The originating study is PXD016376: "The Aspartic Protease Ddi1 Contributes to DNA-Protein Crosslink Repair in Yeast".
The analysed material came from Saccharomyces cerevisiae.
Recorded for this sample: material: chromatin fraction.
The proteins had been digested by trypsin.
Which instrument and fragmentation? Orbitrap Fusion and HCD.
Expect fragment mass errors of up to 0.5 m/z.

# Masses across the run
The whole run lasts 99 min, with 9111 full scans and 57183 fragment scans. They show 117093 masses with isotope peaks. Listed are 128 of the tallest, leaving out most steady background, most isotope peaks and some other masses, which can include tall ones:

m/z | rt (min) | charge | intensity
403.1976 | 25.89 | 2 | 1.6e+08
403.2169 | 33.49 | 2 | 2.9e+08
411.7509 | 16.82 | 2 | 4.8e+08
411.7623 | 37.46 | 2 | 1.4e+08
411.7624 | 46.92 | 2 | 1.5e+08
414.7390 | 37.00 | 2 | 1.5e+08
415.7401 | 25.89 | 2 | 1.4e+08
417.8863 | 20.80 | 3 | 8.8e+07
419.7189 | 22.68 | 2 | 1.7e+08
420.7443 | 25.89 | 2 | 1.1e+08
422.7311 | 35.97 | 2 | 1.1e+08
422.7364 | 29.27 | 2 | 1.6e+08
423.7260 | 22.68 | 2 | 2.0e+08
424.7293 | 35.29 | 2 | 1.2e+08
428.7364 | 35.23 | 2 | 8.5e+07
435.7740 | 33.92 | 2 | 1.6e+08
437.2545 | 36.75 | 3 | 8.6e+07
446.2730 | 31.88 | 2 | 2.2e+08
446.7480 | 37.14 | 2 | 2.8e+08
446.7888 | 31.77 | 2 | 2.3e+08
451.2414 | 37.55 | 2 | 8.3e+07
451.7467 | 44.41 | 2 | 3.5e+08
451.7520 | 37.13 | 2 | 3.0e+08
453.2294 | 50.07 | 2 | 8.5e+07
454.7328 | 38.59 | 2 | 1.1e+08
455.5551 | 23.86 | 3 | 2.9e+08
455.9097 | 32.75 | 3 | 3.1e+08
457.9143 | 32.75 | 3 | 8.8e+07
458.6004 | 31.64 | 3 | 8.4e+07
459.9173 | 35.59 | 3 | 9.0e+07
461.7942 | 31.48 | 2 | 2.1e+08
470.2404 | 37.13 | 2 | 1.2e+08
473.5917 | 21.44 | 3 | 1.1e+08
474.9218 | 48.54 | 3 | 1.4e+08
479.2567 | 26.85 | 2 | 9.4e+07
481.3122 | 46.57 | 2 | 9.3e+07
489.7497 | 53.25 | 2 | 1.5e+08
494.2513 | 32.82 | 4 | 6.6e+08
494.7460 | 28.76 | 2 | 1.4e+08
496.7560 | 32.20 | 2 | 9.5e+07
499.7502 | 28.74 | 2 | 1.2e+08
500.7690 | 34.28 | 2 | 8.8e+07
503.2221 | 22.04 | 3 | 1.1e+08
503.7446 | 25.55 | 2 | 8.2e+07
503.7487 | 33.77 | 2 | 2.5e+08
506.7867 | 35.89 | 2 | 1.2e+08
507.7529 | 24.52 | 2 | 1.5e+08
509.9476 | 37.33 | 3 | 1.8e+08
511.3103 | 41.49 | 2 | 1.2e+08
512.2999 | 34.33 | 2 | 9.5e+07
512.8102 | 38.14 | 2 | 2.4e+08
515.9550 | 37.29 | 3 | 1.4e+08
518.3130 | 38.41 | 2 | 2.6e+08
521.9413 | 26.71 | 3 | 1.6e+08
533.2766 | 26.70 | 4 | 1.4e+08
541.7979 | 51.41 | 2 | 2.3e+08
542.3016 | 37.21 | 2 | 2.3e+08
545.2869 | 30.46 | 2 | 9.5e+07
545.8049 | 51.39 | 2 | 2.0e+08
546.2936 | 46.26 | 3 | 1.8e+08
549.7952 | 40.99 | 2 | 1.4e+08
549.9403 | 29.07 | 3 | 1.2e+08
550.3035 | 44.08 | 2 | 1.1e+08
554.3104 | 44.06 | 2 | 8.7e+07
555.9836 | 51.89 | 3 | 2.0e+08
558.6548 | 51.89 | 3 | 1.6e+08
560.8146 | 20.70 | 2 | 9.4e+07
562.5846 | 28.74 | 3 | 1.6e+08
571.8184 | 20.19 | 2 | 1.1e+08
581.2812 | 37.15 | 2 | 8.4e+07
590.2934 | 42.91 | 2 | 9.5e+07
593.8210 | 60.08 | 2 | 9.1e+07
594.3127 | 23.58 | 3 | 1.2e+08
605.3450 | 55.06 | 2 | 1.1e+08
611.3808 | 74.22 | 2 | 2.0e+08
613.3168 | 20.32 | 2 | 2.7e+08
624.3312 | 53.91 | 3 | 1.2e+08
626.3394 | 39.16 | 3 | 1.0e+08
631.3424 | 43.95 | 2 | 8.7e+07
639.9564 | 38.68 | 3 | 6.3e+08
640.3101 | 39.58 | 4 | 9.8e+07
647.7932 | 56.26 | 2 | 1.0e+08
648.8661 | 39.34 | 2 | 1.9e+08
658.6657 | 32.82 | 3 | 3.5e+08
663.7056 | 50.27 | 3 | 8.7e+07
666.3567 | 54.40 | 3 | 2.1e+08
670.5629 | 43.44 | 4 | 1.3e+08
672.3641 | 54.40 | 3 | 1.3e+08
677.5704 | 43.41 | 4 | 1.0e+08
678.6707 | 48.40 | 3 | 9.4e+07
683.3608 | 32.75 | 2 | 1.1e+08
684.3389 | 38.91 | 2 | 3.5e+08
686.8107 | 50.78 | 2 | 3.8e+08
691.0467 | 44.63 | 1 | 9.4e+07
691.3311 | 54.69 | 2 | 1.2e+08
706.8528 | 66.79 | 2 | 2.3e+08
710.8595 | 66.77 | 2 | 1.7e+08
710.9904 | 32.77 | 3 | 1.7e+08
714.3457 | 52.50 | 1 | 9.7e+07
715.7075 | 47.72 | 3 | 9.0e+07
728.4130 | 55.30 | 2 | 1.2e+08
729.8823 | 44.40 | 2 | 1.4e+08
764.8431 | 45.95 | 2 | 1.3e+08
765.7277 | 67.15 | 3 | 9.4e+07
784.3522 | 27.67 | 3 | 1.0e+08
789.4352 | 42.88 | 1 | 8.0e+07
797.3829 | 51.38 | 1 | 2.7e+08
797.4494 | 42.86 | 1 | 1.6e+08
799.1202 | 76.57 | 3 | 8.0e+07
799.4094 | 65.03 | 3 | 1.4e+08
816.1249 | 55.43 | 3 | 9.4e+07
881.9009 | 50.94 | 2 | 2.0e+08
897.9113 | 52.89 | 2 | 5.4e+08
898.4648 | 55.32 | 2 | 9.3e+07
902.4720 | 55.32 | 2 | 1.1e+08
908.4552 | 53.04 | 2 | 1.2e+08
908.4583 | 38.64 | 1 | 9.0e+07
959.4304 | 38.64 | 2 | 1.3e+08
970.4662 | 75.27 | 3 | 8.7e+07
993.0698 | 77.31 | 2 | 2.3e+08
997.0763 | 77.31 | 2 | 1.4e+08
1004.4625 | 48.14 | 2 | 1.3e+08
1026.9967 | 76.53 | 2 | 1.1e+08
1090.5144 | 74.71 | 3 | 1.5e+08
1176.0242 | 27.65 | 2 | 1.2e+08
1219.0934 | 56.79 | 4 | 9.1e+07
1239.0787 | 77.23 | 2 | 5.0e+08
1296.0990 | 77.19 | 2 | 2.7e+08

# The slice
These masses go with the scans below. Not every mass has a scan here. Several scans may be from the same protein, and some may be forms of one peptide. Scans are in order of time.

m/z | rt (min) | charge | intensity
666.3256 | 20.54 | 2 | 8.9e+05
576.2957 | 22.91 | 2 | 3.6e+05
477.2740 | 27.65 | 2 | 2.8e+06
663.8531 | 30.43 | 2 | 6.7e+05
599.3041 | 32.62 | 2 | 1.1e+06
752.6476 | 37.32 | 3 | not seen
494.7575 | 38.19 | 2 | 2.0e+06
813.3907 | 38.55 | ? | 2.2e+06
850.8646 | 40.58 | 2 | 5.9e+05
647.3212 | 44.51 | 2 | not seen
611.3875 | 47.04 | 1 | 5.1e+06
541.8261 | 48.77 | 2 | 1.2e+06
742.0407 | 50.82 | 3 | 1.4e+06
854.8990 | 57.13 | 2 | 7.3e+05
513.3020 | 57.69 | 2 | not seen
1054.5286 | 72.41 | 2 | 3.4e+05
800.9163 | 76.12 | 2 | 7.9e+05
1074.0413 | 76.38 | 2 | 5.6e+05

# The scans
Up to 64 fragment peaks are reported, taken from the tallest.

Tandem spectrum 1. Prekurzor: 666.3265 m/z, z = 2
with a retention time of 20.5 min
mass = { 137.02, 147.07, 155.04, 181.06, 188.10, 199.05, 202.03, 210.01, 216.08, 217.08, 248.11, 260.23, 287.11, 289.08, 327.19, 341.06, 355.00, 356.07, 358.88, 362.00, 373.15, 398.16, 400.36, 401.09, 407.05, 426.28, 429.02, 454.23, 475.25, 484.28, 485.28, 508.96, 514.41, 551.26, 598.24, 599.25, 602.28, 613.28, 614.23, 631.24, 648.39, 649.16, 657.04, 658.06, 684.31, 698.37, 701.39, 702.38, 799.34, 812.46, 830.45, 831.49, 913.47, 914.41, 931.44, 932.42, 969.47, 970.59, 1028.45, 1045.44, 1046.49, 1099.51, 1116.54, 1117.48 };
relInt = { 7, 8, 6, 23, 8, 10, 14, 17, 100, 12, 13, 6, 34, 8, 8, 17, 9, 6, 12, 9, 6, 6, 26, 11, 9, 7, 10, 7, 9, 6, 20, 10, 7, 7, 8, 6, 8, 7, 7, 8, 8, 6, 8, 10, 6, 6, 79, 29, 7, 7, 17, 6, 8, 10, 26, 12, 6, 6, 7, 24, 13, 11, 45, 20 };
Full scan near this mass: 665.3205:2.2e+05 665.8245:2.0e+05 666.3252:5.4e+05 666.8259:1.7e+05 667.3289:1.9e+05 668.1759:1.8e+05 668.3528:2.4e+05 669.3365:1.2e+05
Peptide: SQANTEPENITK
Confidence in the match: very high, 99%
Other candidates: none close
Peak assignments: 216.08 [b2] | 701.39 [y6] | 1116.54 [y10] | 287.11 [b3] | 702.38 [y6 13C] | 931.44 [y8] | 1045.44 [y9] | 485.28 [b5-NH3] | 1117.48 [y10 13C] | 830.45 [y7] | 1046.49 [y9 13C] | 248.11 [y2] | 932.42 [y8 13C] | 401.09 [b4] | 1099.51 [y10-NH3] | 199.05 [b2-NH3] | 914.41 [y8-NH3] | 475.25 [y4] | 631.24 [b6] | 147.07 [y1] | 913.47 [y8-H2O] | 188.10 [a2] | 614.23 [b6-NH3] | 1028.45 [y9-NH3] | 812.46 [y7-H2O] | 613.28 [b6-H2O] | 684.31 [y6-NH3] | 831.49 [y7 13C] | 373.15 [a4] | 484.28 [b5-H2O]

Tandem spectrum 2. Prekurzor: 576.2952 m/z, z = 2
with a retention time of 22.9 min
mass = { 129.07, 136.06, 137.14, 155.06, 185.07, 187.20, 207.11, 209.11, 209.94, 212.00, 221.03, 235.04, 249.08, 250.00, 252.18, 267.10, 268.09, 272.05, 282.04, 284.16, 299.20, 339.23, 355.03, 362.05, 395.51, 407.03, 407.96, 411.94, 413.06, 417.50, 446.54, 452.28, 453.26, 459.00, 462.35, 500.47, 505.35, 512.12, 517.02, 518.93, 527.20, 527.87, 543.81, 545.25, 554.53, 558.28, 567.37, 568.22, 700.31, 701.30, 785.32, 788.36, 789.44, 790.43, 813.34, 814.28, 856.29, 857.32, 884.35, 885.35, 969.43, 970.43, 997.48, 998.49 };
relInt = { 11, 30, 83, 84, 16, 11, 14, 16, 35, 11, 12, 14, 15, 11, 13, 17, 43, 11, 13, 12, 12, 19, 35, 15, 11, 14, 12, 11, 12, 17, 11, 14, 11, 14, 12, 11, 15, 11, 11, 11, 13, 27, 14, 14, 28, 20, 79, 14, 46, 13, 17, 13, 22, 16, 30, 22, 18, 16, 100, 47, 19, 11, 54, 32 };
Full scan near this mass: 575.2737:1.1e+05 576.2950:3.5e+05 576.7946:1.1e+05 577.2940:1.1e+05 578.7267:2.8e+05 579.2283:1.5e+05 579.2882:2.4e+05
Peptide: R(+10.01)DC(+57.02)EELALK(+8.01)
Confidence in the match: very high, 99%
Other candidates: none close
Peak assignments: 884.35 [b7] | 155.06 [y1] | 137.14 [y1-H2O] | 567.37 [parent-H2O^2] | 997.48 [b8] | 885.35 [b7 13C] | 700.31 [b5] | 268.09 [y2] | 998.49 [b8 13C] | 813.34 [b6] | 339.23 [y3] | 969.43 [a8] | 785.32 [a6] | 452.28 [y4] | 282.04 [b2] | 701.30 [b5 13C]

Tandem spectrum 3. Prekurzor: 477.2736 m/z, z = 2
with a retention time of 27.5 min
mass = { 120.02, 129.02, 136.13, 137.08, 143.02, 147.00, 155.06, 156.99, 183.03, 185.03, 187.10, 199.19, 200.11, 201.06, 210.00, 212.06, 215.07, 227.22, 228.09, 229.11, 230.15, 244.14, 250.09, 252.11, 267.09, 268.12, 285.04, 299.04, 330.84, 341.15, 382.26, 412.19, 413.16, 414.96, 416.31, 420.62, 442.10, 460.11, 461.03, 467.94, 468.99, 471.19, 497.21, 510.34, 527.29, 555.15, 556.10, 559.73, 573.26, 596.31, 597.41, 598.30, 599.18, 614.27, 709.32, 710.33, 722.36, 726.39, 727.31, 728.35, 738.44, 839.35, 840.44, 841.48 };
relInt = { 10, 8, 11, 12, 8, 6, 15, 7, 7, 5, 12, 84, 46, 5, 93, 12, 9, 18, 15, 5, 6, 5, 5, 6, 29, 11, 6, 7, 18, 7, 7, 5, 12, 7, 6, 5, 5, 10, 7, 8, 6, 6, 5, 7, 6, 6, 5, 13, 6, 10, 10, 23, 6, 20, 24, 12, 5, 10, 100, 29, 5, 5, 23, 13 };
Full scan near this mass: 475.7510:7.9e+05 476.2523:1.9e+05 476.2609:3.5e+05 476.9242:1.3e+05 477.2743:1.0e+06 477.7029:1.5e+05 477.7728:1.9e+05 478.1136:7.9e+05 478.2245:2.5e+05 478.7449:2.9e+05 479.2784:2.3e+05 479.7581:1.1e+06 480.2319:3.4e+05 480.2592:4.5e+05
Peptide: IIETDNLK(+8.01)
Confidence in the match: very high, 99%
Other candidates: none close
Peak assignments: 727.31 [y6] | 199.19 [a2] | 728.35 [y6 13C] | 709.32 [y6-H2O] | 598.30 [y5] | 840.44 [y7] | 227.22 [b2] | 155.06 [y1] | 841.48 [y7 13C] | 137.08 [y1-H2O] | 268.12 [y2] | 382.26 [y3] | 599.18 [y5 13C] | 497.21 [y4] | 250.09 [y2-H2O]

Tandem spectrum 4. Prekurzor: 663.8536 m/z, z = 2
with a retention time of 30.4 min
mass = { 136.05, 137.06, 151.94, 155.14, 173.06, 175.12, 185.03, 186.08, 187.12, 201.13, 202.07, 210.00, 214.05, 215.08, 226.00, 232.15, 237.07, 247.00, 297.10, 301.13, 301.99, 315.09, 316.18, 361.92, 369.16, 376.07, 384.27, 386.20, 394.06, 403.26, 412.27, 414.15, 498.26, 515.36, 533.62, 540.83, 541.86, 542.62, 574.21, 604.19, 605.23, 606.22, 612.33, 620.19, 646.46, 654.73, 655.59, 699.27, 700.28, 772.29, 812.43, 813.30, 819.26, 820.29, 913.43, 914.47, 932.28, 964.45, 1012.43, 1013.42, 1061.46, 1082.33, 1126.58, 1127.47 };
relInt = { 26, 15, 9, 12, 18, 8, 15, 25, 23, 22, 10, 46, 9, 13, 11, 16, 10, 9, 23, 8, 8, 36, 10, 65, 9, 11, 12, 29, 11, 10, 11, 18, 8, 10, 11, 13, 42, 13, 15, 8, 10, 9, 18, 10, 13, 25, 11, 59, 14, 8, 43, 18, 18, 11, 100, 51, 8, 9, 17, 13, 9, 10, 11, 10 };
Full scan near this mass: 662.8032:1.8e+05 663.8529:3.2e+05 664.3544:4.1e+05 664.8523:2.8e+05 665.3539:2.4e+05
Peptide: LSNVTLSAEQEK(+8.01)
Confidence in the match: very high, 99%
Other candidates: none close
Peak assignments: 913.43 [y8] | 699.27 [y6] | 914.47 [y8 13C] | 812.43 [y7] | 315.09 [b3] | 386.20 [a4] | 654.73 [parent-H2O^2] | 297.10 [b3-H2O] | 201.13 [b2] | 173.06 [a2] | 813.30 [y7 13C] | 612.33 [y5] | 414.15 [b4] | 1012.43 [y9] | 700.28 [y6 13C] | 1013.42 [y9 13C] | 155.14 [y1] | 1126.58 [y10] | 412.27 [y3] | 1127.47 [y10 13C] | 515.36 [b5]

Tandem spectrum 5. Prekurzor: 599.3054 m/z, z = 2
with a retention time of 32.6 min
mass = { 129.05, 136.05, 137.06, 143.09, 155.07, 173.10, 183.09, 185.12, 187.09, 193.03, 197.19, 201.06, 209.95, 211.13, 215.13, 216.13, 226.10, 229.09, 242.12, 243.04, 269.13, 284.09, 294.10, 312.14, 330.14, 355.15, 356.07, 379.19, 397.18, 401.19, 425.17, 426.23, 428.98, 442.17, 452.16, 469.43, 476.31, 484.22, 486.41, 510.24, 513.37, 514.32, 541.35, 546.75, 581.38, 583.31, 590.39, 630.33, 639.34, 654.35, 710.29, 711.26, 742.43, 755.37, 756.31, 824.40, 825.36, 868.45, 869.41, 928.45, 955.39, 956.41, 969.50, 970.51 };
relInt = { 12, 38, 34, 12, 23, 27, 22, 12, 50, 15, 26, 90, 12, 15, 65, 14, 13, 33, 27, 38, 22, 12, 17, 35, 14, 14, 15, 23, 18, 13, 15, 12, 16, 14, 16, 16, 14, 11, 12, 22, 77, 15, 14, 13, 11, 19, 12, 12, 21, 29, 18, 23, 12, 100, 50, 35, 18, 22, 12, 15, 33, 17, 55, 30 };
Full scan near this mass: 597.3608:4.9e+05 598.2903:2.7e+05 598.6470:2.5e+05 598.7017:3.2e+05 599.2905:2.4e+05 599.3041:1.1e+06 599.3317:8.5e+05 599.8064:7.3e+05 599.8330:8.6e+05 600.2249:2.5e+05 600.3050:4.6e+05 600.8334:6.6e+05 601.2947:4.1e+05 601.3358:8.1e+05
Peptide: ELMNAELQNK(+8.01)
Confidence in the match: very high, 99%
Other candidates: none close
Peak assignments: 215.13 [a2] | 243.04 [b2] | 824.40 [y7] | 955.39 [y8] | 155.07 [y1] | 379.19 [y3-H2O] | 269.13 [y2] | 510.24 [y4] | 639.34 [y5] | 397.18 [y3] | 825.36 [y7 13C] | 710.29 [y6] | 956.41 [y8 13C] | 356.07 [b3-H2O] | 590.39 [parent-H2O^2]

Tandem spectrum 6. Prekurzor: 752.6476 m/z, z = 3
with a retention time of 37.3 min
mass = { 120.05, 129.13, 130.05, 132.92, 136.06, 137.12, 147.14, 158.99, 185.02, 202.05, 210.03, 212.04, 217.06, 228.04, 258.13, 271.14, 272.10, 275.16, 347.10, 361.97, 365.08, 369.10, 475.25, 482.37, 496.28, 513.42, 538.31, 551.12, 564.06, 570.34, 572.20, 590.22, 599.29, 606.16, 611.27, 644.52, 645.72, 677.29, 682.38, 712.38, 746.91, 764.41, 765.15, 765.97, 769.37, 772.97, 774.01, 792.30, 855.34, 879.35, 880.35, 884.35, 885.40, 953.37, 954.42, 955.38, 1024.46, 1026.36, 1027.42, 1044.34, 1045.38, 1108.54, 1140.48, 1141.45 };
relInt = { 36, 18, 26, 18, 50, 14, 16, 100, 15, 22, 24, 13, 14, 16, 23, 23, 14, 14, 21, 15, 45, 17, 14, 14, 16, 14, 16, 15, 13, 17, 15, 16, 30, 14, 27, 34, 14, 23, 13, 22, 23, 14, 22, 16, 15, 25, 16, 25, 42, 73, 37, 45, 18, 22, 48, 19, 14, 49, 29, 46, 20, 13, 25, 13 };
Peptide: RNPQDTGDC(+57.02)WFSDSDAEQK
Confidence in the match: very high, 99%
Other candidates: none close
Peak assignments: 158.99 [immonium W] | 879.35 [y8] | 136.06 [b2^2] | 1026.36 [y9] | 1044.34 [b9] | 884.35 [b8] | 880.35 [y8 13C] | 120.05 [immonium F] | 1027.42 [y9 13C] | 611.27 [b5] | 130.05 [y1-NH3] | 792.30 [y7] | 772.97 [y13^2] | 746.91 [parent-H2O^3] | 677.29 [y6] | 271.14 [b2] | 258.13 [y2-NH3] | 712.38 [b6] | 1045.38 [b9 13C] | 129.13 [a1 or y1-H2O] | 885.40 [b8 13C] | 496.28 [b4] | 147.14 [y1] | 590.22 [y5] | 572.20 [y5-H2O] | 769.37 [b7] | 475.25 [y4] | 275.16 [y2]

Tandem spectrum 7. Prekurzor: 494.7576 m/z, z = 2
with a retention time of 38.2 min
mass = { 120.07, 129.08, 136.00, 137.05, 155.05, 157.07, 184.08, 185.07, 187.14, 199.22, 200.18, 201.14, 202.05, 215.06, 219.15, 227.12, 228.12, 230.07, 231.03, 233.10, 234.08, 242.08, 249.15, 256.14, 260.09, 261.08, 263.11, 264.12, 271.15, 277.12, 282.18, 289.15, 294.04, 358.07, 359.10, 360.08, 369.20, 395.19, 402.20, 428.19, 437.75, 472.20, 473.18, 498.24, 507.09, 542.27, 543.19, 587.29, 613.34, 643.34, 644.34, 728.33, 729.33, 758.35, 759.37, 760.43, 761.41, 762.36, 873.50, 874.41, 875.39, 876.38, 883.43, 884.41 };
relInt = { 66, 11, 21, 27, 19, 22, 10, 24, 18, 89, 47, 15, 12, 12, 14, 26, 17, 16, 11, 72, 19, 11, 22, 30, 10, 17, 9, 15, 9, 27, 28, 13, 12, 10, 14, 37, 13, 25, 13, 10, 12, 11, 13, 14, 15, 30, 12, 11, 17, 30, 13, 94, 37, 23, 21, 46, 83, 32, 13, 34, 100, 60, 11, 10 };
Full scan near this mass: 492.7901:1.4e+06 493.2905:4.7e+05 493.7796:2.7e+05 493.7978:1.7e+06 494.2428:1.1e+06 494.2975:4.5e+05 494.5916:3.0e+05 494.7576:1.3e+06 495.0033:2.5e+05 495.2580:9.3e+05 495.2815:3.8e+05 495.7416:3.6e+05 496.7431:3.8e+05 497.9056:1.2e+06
Peptide: IFDDEITK(+8.01)
Confidence in the match: very high, 99%
Other candidates: none close
Peak assignments: 875.39 [y7] | 728.33 [y6] | 233.10 [a2] | 120.07 [immonium F] | 876.38 [y7 13C] | 729.33 [y6 13C] | 256.14 [y2] | 137.05 [y1-H2O] | 155.05 [y1] | 261.08 [b2] | 613.34 [y5] | 498.24 [y4] | 369.20 [y3] | 473.18 [b4-H2O] | 358.07 [b3-H2O]

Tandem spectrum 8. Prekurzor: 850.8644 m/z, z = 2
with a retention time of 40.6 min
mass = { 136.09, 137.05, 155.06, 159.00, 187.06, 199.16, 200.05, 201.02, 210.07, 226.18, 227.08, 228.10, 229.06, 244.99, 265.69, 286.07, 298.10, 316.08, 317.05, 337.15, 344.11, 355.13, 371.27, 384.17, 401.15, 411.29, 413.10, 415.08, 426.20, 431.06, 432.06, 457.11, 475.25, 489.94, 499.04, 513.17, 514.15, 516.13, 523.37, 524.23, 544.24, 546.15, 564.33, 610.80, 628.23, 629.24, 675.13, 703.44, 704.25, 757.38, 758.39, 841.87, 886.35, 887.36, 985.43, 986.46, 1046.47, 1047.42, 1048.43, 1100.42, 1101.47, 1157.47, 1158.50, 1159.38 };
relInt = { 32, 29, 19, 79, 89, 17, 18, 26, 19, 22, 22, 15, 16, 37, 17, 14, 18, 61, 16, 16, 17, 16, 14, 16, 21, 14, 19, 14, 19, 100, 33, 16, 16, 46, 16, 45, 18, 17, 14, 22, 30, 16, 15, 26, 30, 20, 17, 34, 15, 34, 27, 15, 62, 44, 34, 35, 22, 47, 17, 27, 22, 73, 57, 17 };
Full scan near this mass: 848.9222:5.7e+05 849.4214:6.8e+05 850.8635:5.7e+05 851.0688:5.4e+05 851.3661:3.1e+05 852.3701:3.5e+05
Peptide: DAEDLGDVEEDSAEAK(+8.01)
Confidence in the match: very high, 99%
Other candidates: none close
Peak assignments: 431.06 [b4] | 187.06 [b2] | 159.00 [a2] | 1157.47 [y11] | 886.35 [y8] | 316.08 [b3] | 1158.50 [y11 13C] | 513.17 [y5] | 887.36 [y8 13C] | 985.43 [y9] | 757.38 [y7] | 432.06 [b4 13C] | 544.24 [b5] | 628.23 [y6] | 1100.42 [y10] | 1101.47 [y10 13C] | 226.18 [y2] | 426.20 [y4] | 155.06 [y1] | 413.10 [b4-H2O] | 298.10 [b3-H2O] | 514.15 [y5 13C] | 516.13 [a5] | 355.13 [y3] | 337.15 [y3-H2O] | 841.87 [parent-H2O^2]

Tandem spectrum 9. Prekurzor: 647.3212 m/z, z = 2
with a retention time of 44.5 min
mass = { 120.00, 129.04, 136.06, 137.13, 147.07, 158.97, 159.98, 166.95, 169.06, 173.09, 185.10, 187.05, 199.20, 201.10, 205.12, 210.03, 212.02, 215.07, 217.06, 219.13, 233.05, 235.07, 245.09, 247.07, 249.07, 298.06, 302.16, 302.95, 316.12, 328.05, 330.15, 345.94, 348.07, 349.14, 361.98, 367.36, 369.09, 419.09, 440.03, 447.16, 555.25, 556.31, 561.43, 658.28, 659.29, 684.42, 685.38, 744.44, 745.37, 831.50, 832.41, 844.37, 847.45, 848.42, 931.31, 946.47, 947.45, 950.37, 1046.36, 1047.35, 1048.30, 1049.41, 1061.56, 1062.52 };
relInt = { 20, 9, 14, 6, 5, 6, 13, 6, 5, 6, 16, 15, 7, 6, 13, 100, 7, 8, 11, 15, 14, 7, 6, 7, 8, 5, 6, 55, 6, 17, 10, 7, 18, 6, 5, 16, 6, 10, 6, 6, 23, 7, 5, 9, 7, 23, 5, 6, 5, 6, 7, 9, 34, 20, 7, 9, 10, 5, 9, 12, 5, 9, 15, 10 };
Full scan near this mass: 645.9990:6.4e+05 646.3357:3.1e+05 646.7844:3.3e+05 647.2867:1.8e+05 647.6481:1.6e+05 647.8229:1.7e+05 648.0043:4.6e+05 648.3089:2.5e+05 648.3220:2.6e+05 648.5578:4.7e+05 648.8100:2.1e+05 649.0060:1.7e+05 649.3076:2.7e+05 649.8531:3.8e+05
Peptide: MTDVYEGSLIR(+10.01)
Confidence in the match: very high, 99%
Other candidates: none close
Peak assignments: 847.45 [y7] | 684.42 [y6] | 555.25 [y5] | 848.42 [y7 13C] | 348.07 [b3] | 185.10 [y1] | 1061.56 [y9] | 136.06 [immonium Y] | 233.05 [b2] | 205.12 [a2] | 1062.52 [y9 13C] | 419.09 [a4] | 330.15 [b3-H2O] | 946.47 [y8] | 215.07 [b2-H2O] | 556.31 [y5 13C] | 447.16 [b4] | 685.38 [y6 13C] | 298.06 [y2]

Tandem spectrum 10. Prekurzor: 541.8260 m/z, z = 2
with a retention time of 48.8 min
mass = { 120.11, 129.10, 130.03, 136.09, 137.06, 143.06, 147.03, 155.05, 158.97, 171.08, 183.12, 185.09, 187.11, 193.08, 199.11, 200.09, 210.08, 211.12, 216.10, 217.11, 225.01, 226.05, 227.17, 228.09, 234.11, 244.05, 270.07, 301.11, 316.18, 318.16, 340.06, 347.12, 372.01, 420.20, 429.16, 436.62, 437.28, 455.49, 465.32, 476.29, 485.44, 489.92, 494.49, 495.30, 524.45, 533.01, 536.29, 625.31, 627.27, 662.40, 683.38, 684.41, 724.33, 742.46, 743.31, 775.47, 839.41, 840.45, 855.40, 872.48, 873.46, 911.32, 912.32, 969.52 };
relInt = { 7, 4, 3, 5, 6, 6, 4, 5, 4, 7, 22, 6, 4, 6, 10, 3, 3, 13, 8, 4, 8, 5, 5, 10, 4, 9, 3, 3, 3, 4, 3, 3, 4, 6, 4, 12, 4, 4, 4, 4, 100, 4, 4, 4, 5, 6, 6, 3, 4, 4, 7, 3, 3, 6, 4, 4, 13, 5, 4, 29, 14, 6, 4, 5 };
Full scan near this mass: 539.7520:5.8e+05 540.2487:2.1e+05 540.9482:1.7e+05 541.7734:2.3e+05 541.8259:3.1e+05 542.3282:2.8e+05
Peptide: IPPIESVLSK
Confidence in the match: very high, 99%
Other candidates: none close
Peak assignments: 485.44 [y9^2] | 872.48 [y8] | 183.12 [a2] | 873.46 [y8 13C] | 211.12 [b2] | 436.62 [y8^2] | 216.10 [y2-H2O] | 193.08 [b2-H2O] | 969.52 [y9] | 234.11 [y2] | 147.03 [y1] | 129.10 [y1-H2O] | 662.40 [y6] | 775.47 [y7] | 347.12 [y3]

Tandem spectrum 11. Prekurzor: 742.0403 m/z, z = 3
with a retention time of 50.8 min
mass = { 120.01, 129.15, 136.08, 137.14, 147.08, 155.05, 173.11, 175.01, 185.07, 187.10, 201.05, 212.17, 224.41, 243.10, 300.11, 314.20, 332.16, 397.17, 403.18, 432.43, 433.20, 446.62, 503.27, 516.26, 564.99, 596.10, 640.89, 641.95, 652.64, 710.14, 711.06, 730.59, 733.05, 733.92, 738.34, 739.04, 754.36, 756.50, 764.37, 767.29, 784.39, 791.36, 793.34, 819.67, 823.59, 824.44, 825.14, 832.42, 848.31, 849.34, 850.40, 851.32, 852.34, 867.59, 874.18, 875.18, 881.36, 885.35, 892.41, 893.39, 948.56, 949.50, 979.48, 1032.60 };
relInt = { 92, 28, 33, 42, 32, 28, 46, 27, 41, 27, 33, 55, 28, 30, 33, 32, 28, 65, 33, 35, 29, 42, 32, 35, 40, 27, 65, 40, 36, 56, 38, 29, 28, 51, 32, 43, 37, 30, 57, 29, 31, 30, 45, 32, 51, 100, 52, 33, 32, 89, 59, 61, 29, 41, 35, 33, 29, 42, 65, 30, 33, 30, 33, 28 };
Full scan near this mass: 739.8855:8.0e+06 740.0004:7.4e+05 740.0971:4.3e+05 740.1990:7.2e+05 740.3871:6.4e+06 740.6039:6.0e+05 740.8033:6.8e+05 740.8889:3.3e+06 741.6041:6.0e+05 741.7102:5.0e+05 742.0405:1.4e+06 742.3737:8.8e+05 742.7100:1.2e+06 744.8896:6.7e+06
Peptide: LSVRPSNMFNVNTPEYLDK
Confidence in the match: high, 95%
Other candidates: none close
Peak assignments: 120.01 [immonium F] | 764.37 [y6] | 173.11 [a2] | 793.34 [y13^2] | 885.35 [b8 or y15^2] | 754.36 [b7] | 300.11 [b3] | 136.08 [immonium Y] | 201.05 [b2] | 979.48 [y8] | 147.08 [y1] | 1032.60 [b9] | 129.15 [y1-H2O]

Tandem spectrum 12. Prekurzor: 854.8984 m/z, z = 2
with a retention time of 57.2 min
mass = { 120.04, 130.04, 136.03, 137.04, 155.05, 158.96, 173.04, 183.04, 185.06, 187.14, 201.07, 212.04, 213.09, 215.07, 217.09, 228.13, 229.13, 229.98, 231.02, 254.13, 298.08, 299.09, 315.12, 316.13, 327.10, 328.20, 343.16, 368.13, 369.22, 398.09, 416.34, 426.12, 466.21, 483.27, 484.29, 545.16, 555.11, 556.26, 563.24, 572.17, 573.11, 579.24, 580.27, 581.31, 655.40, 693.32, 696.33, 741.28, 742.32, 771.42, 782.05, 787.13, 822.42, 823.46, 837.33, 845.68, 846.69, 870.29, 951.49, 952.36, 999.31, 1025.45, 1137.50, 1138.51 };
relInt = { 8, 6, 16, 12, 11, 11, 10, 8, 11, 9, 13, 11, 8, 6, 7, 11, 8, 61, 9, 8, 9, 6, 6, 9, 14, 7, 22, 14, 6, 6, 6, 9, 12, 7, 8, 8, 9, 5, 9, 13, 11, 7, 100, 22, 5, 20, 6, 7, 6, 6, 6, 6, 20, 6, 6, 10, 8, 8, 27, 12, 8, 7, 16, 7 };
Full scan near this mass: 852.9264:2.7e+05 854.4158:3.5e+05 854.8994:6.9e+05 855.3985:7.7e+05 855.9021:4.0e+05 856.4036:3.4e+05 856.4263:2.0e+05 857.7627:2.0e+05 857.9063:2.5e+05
Peptide: DNLNDWEELPDNVK(+8.01)
Confidence in the match: very high, 99%
Other candidates: none close
Peak assignments: 580.27 [y5] | 229.98 [b2] | 951.49 [y8] | 343.16 [b3] | 581.31 [y5 13C] | 693.32 [y6] | 822.42 [y7] | 1137.50 [y9] | 368.13 [y3] | 572.17 [b5] | 466.21 [y4-NH3] | 952.36 [y8 13C] | 155.05 [y1] | 158.96 [immonium W] | 212.04 [b2-H2O] | 845.68 [parent-H2O^2] | 555.11 [b5-NH3] | 563.24 [y5-NH3] | 254.13 [y2] | 999.31 [b8-NH3] | 870.29 [b7-NH3] | 1138.51 [y9 13C] | 483.27 [y4] | 741.28 [b6-NH3] | 823.46 [y7 13C] | 315.12 [a3]

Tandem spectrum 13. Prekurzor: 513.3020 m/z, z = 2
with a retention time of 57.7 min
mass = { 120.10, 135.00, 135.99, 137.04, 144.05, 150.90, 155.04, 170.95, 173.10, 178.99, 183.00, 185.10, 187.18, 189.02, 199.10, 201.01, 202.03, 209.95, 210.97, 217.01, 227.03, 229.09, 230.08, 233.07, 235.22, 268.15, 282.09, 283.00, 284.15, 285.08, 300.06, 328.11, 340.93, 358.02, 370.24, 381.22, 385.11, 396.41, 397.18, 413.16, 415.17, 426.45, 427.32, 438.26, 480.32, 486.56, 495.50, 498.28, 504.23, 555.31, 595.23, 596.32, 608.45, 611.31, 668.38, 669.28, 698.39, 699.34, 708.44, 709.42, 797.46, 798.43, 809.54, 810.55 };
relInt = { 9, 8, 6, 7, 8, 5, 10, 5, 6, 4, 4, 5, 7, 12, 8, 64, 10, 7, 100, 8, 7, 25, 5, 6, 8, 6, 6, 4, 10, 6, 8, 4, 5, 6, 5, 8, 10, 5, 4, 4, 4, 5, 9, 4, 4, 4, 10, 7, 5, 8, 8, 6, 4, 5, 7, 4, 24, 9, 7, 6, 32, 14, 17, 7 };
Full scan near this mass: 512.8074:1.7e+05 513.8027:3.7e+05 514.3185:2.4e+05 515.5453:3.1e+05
Peptide: DIVSLITEK(+8.01)
Confidence in the match: very high, 99%
Other candidates: none close
Peak assignments: 210.97 [b2-H2O] | 201.01 [a2] | 797.46 [y7] | 229.09 [b2] | 698.39 [y6] | 798.43 [y7 13C] | 284.15 [y2] | 155.04 [y1] | 385.11 [y3] | 699.34 [y6 13C] | 300.06 [a3] | 498.28 [y4] | 611.31 [y5] | 328.11 [b3] | 415.17 [b4] | 480.32 [y4-H2O]

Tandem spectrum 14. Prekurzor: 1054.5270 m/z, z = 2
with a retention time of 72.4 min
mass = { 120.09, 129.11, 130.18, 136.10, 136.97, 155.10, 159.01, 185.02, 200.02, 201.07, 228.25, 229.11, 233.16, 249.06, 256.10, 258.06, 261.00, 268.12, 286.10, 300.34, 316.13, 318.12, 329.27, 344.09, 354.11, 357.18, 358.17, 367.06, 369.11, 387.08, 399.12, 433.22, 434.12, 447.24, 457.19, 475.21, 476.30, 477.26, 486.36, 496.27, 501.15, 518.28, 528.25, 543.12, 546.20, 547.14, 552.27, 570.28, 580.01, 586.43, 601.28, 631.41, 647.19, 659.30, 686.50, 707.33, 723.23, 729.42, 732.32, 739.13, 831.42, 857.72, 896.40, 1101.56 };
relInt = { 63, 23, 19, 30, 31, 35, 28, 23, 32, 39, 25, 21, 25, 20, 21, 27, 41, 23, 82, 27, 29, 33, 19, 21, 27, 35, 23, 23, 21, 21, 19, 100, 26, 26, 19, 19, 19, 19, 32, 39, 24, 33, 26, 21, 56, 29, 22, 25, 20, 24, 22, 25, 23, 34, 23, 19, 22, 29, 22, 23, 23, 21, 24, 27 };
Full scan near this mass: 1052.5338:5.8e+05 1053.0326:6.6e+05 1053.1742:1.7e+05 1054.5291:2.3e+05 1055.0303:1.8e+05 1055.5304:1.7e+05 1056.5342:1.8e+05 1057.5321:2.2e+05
Peptide: DGIFLITSC(+57.02)NFTQDELVK(+8.01)
Confidence in the match: very high, 99%
Other candidates: none close
Peak assignments: 433.22 [b4] | 286.10 [b3] | 120.09 [immonium F] | 546.20 [b5] | 496.27 [y4] | 155.10 [y1] | 659.30 [b6] | 518.28 [a5] | 258.06 [a3] | 1101.56 [y9] | 434.12 [b4 13C] | 528.25 [b5-H2O] | 631.41 [y10^2 or a6] | 268.12 [b3-H2O] | 732.32 [a7]

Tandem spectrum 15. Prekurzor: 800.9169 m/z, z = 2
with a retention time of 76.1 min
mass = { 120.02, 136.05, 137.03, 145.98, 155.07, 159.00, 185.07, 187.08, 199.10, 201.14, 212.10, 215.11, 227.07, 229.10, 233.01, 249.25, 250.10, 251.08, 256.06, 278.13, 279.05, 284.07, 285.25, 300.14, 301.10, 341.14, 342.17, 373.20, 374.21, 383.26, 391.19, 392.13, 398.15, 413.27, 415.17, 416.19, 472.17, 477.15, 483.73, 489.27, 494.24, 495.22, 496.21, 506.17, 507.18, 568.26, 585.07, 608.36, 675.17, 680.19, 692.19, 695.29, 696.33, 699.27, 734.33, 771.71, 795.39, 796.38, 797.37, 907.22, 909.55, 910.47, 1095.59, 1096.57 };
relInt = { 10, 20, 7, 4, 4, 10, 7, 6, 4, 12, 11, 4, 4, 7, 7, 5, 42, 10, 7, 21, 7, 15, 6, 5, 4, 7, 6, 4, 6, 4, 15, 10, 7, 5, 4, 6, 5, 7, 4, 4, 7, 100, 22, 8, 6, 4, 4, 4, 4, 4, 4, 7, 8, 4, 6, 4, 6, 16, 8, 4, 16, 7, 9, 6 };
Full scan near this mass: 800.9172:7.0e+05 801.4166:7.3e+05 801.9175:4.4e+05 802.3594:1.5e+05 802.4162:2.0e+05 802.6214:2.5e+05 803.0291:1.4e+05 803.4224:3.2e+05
Peptide: NYLDWLTSIPWGK(+8.01)
Confidence in the match: very high, 99%
Other candidates: none close
Peak assignments: 495.22 [y4] | 250.10 [a2] | 496.21 [y4 13C] | 278.13 [b2] | 136.05 [immonium Y] | 796.38 [y7] | 909.55 [y8] | 391.19 [b3] | 212.10 [y2] | 159.00 [immonium W] | 1095.59 [y9] | 797.37 [y7 13C] | 506.17 [b4] | 695.29 [y6] | 910.47 [y8 13C] | 398.15 [y3] | 477.15 [y4-H2O] | 374.21 [b3-NH3] | 1096.57 [y9 13C] | 155.07 [y1] | 608.36 [y5] | 675.17 [b5-NH3] | 373.20 [b3-H2O] | 692.19 [b5] | 489.27 [b4-NH3]

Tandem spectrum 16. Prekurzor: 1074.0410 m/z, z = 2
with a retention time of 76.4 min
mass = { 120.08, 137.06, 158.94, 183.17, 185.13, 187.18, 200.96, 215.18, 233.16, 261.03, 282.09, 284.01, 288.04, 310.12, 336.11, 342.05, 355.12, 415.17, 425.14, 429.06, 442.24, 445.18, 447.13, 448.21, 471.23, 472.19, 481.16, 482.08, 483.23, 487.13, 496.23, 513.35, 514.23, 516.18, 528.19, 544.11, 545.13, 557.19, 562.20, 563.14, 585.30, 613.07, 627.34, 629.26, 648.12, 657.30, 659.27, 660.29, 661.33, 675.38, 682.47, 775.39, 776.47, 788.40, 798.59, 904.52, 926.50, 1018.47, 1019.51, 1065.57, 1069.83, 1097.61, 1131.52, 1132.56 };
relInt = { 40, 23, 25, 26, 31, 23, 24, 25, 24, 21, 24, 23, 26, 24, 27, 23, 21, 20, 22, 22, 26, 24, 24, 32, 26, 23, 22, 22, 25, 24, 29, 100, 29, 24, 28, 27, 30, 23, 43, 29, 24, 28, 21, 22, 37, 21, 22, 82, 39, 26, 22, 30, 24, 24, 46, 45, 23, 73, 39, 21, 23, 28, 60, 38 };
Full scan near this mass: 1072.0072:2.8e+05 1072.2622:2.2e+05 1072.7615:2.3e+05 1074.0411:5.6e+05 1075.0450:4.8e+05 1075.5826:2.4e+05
Peptide: FGNQDILDILNEDFPQLR
Confidence in the match: very high, 99%
Other candidates: none close
Peak assignments: 513.35 [y4] | 660.29 [y5] | 1018.47 [y8] | 1131.52 [y9] | 904.52 [y7] | 562.20 [b5] | 1019.51 [y8 13C] | 661.33 [y5 13C] | 1132.56 [y9 13C] | 545.13 [b5-NH3] | 775.39 [y6] | 514.23 [y4 13C] | 496.23 [y4-NH3] | 544.11 [b5-H2O] | 675.38 [b6] | 288.04 [y2] | 447.13 [b4] | 788.40 [b7] | 657.30 [b6-H2O]

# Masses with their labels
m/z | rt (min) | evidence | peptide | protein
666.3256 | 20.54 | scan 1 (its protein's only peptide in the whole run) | SQANTEPENITK | MCD1 (rests on one peptide)
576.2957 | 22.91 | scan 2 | R(+10.01)DC(+57.02)EELALK(+8.01) | MTR4
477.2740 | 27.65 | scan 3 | IIETDNLK(+8.01) | EFM4
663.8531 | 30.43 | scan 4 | LSNVTLSAEQEK(+8.01) | YPL245W
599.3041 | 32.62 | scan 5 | ELMNAELQNK(+8.01) | PIM1
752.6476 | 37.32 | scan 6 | RNPQDTGDC(+57.02)WFSDSDAEQK | EFM4
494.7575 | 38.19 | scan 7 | IFDDEITK(+8.01) | PIM1
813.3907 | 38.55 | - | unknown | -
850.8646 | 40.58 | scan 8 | DAEDLGDVEEDSAEAK(+8.01) | RPD3
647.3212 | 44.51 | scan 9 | MTDVYEGSLIR(+10.01) | MTR4
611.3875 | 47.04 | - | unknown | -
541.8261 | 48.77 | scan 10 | IPPIESVLSK | YPL245W
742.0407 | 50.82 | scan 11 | LSVRPSNMFNVNTPEYLDK | RPD3
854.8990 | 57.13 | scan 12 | DNLNDWEELPDNVK(+8.01) | PIM1
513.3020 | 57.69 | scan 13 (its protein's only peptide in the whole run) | DIVSLITEK(+8.01) | THI20 (rests on one peptide)
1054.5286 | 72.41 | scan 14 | DGIFLITSC(+57.02)NFTQDELVK(+8.01) | EFM4
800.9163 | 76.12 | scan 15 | NYLDWLTSIPWGK(+8.01) | PIM1
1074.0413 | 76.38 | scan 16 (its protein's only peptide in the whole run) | FGNQDILDILNEDFPQLR | YDR541C (rests on one peptide)

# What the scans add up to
- Scans 2 and 9: 2 peptides of ATP-dependent RNA helicase DOB1 (MTR4, P47047). These scans cover residues 417-425 and 1016-1026 of its 1073 residues.
- Scans 3, 6 and 14: 3 peptides of Protein-lysine N-methyltransferase EFM4 (EFM4, P40516). These scans cover residues 31-49 and 175-200 of its 229 residues.
- Scans 4 and 10: 2 peptides of Uncharacterized protein YPL245W (YPL245W, Q12179). These scans cover residues 35-46 and 262-271 of its 454 residues.
- Scans 5, 7, 12 and 15: 4 peptides of Lon protease homolog, mitochondrial (PIM1, P36775). These scans cover residues 479-488, 546-553, 569-581 and 1075-1088 of its 1133 residues.
- Scans 8 and 11: 2 peptides of Histone deacetylase RPD3 (RPD3, P32561). These scans cover residues 353-371 and 397-412 of its 433 residues.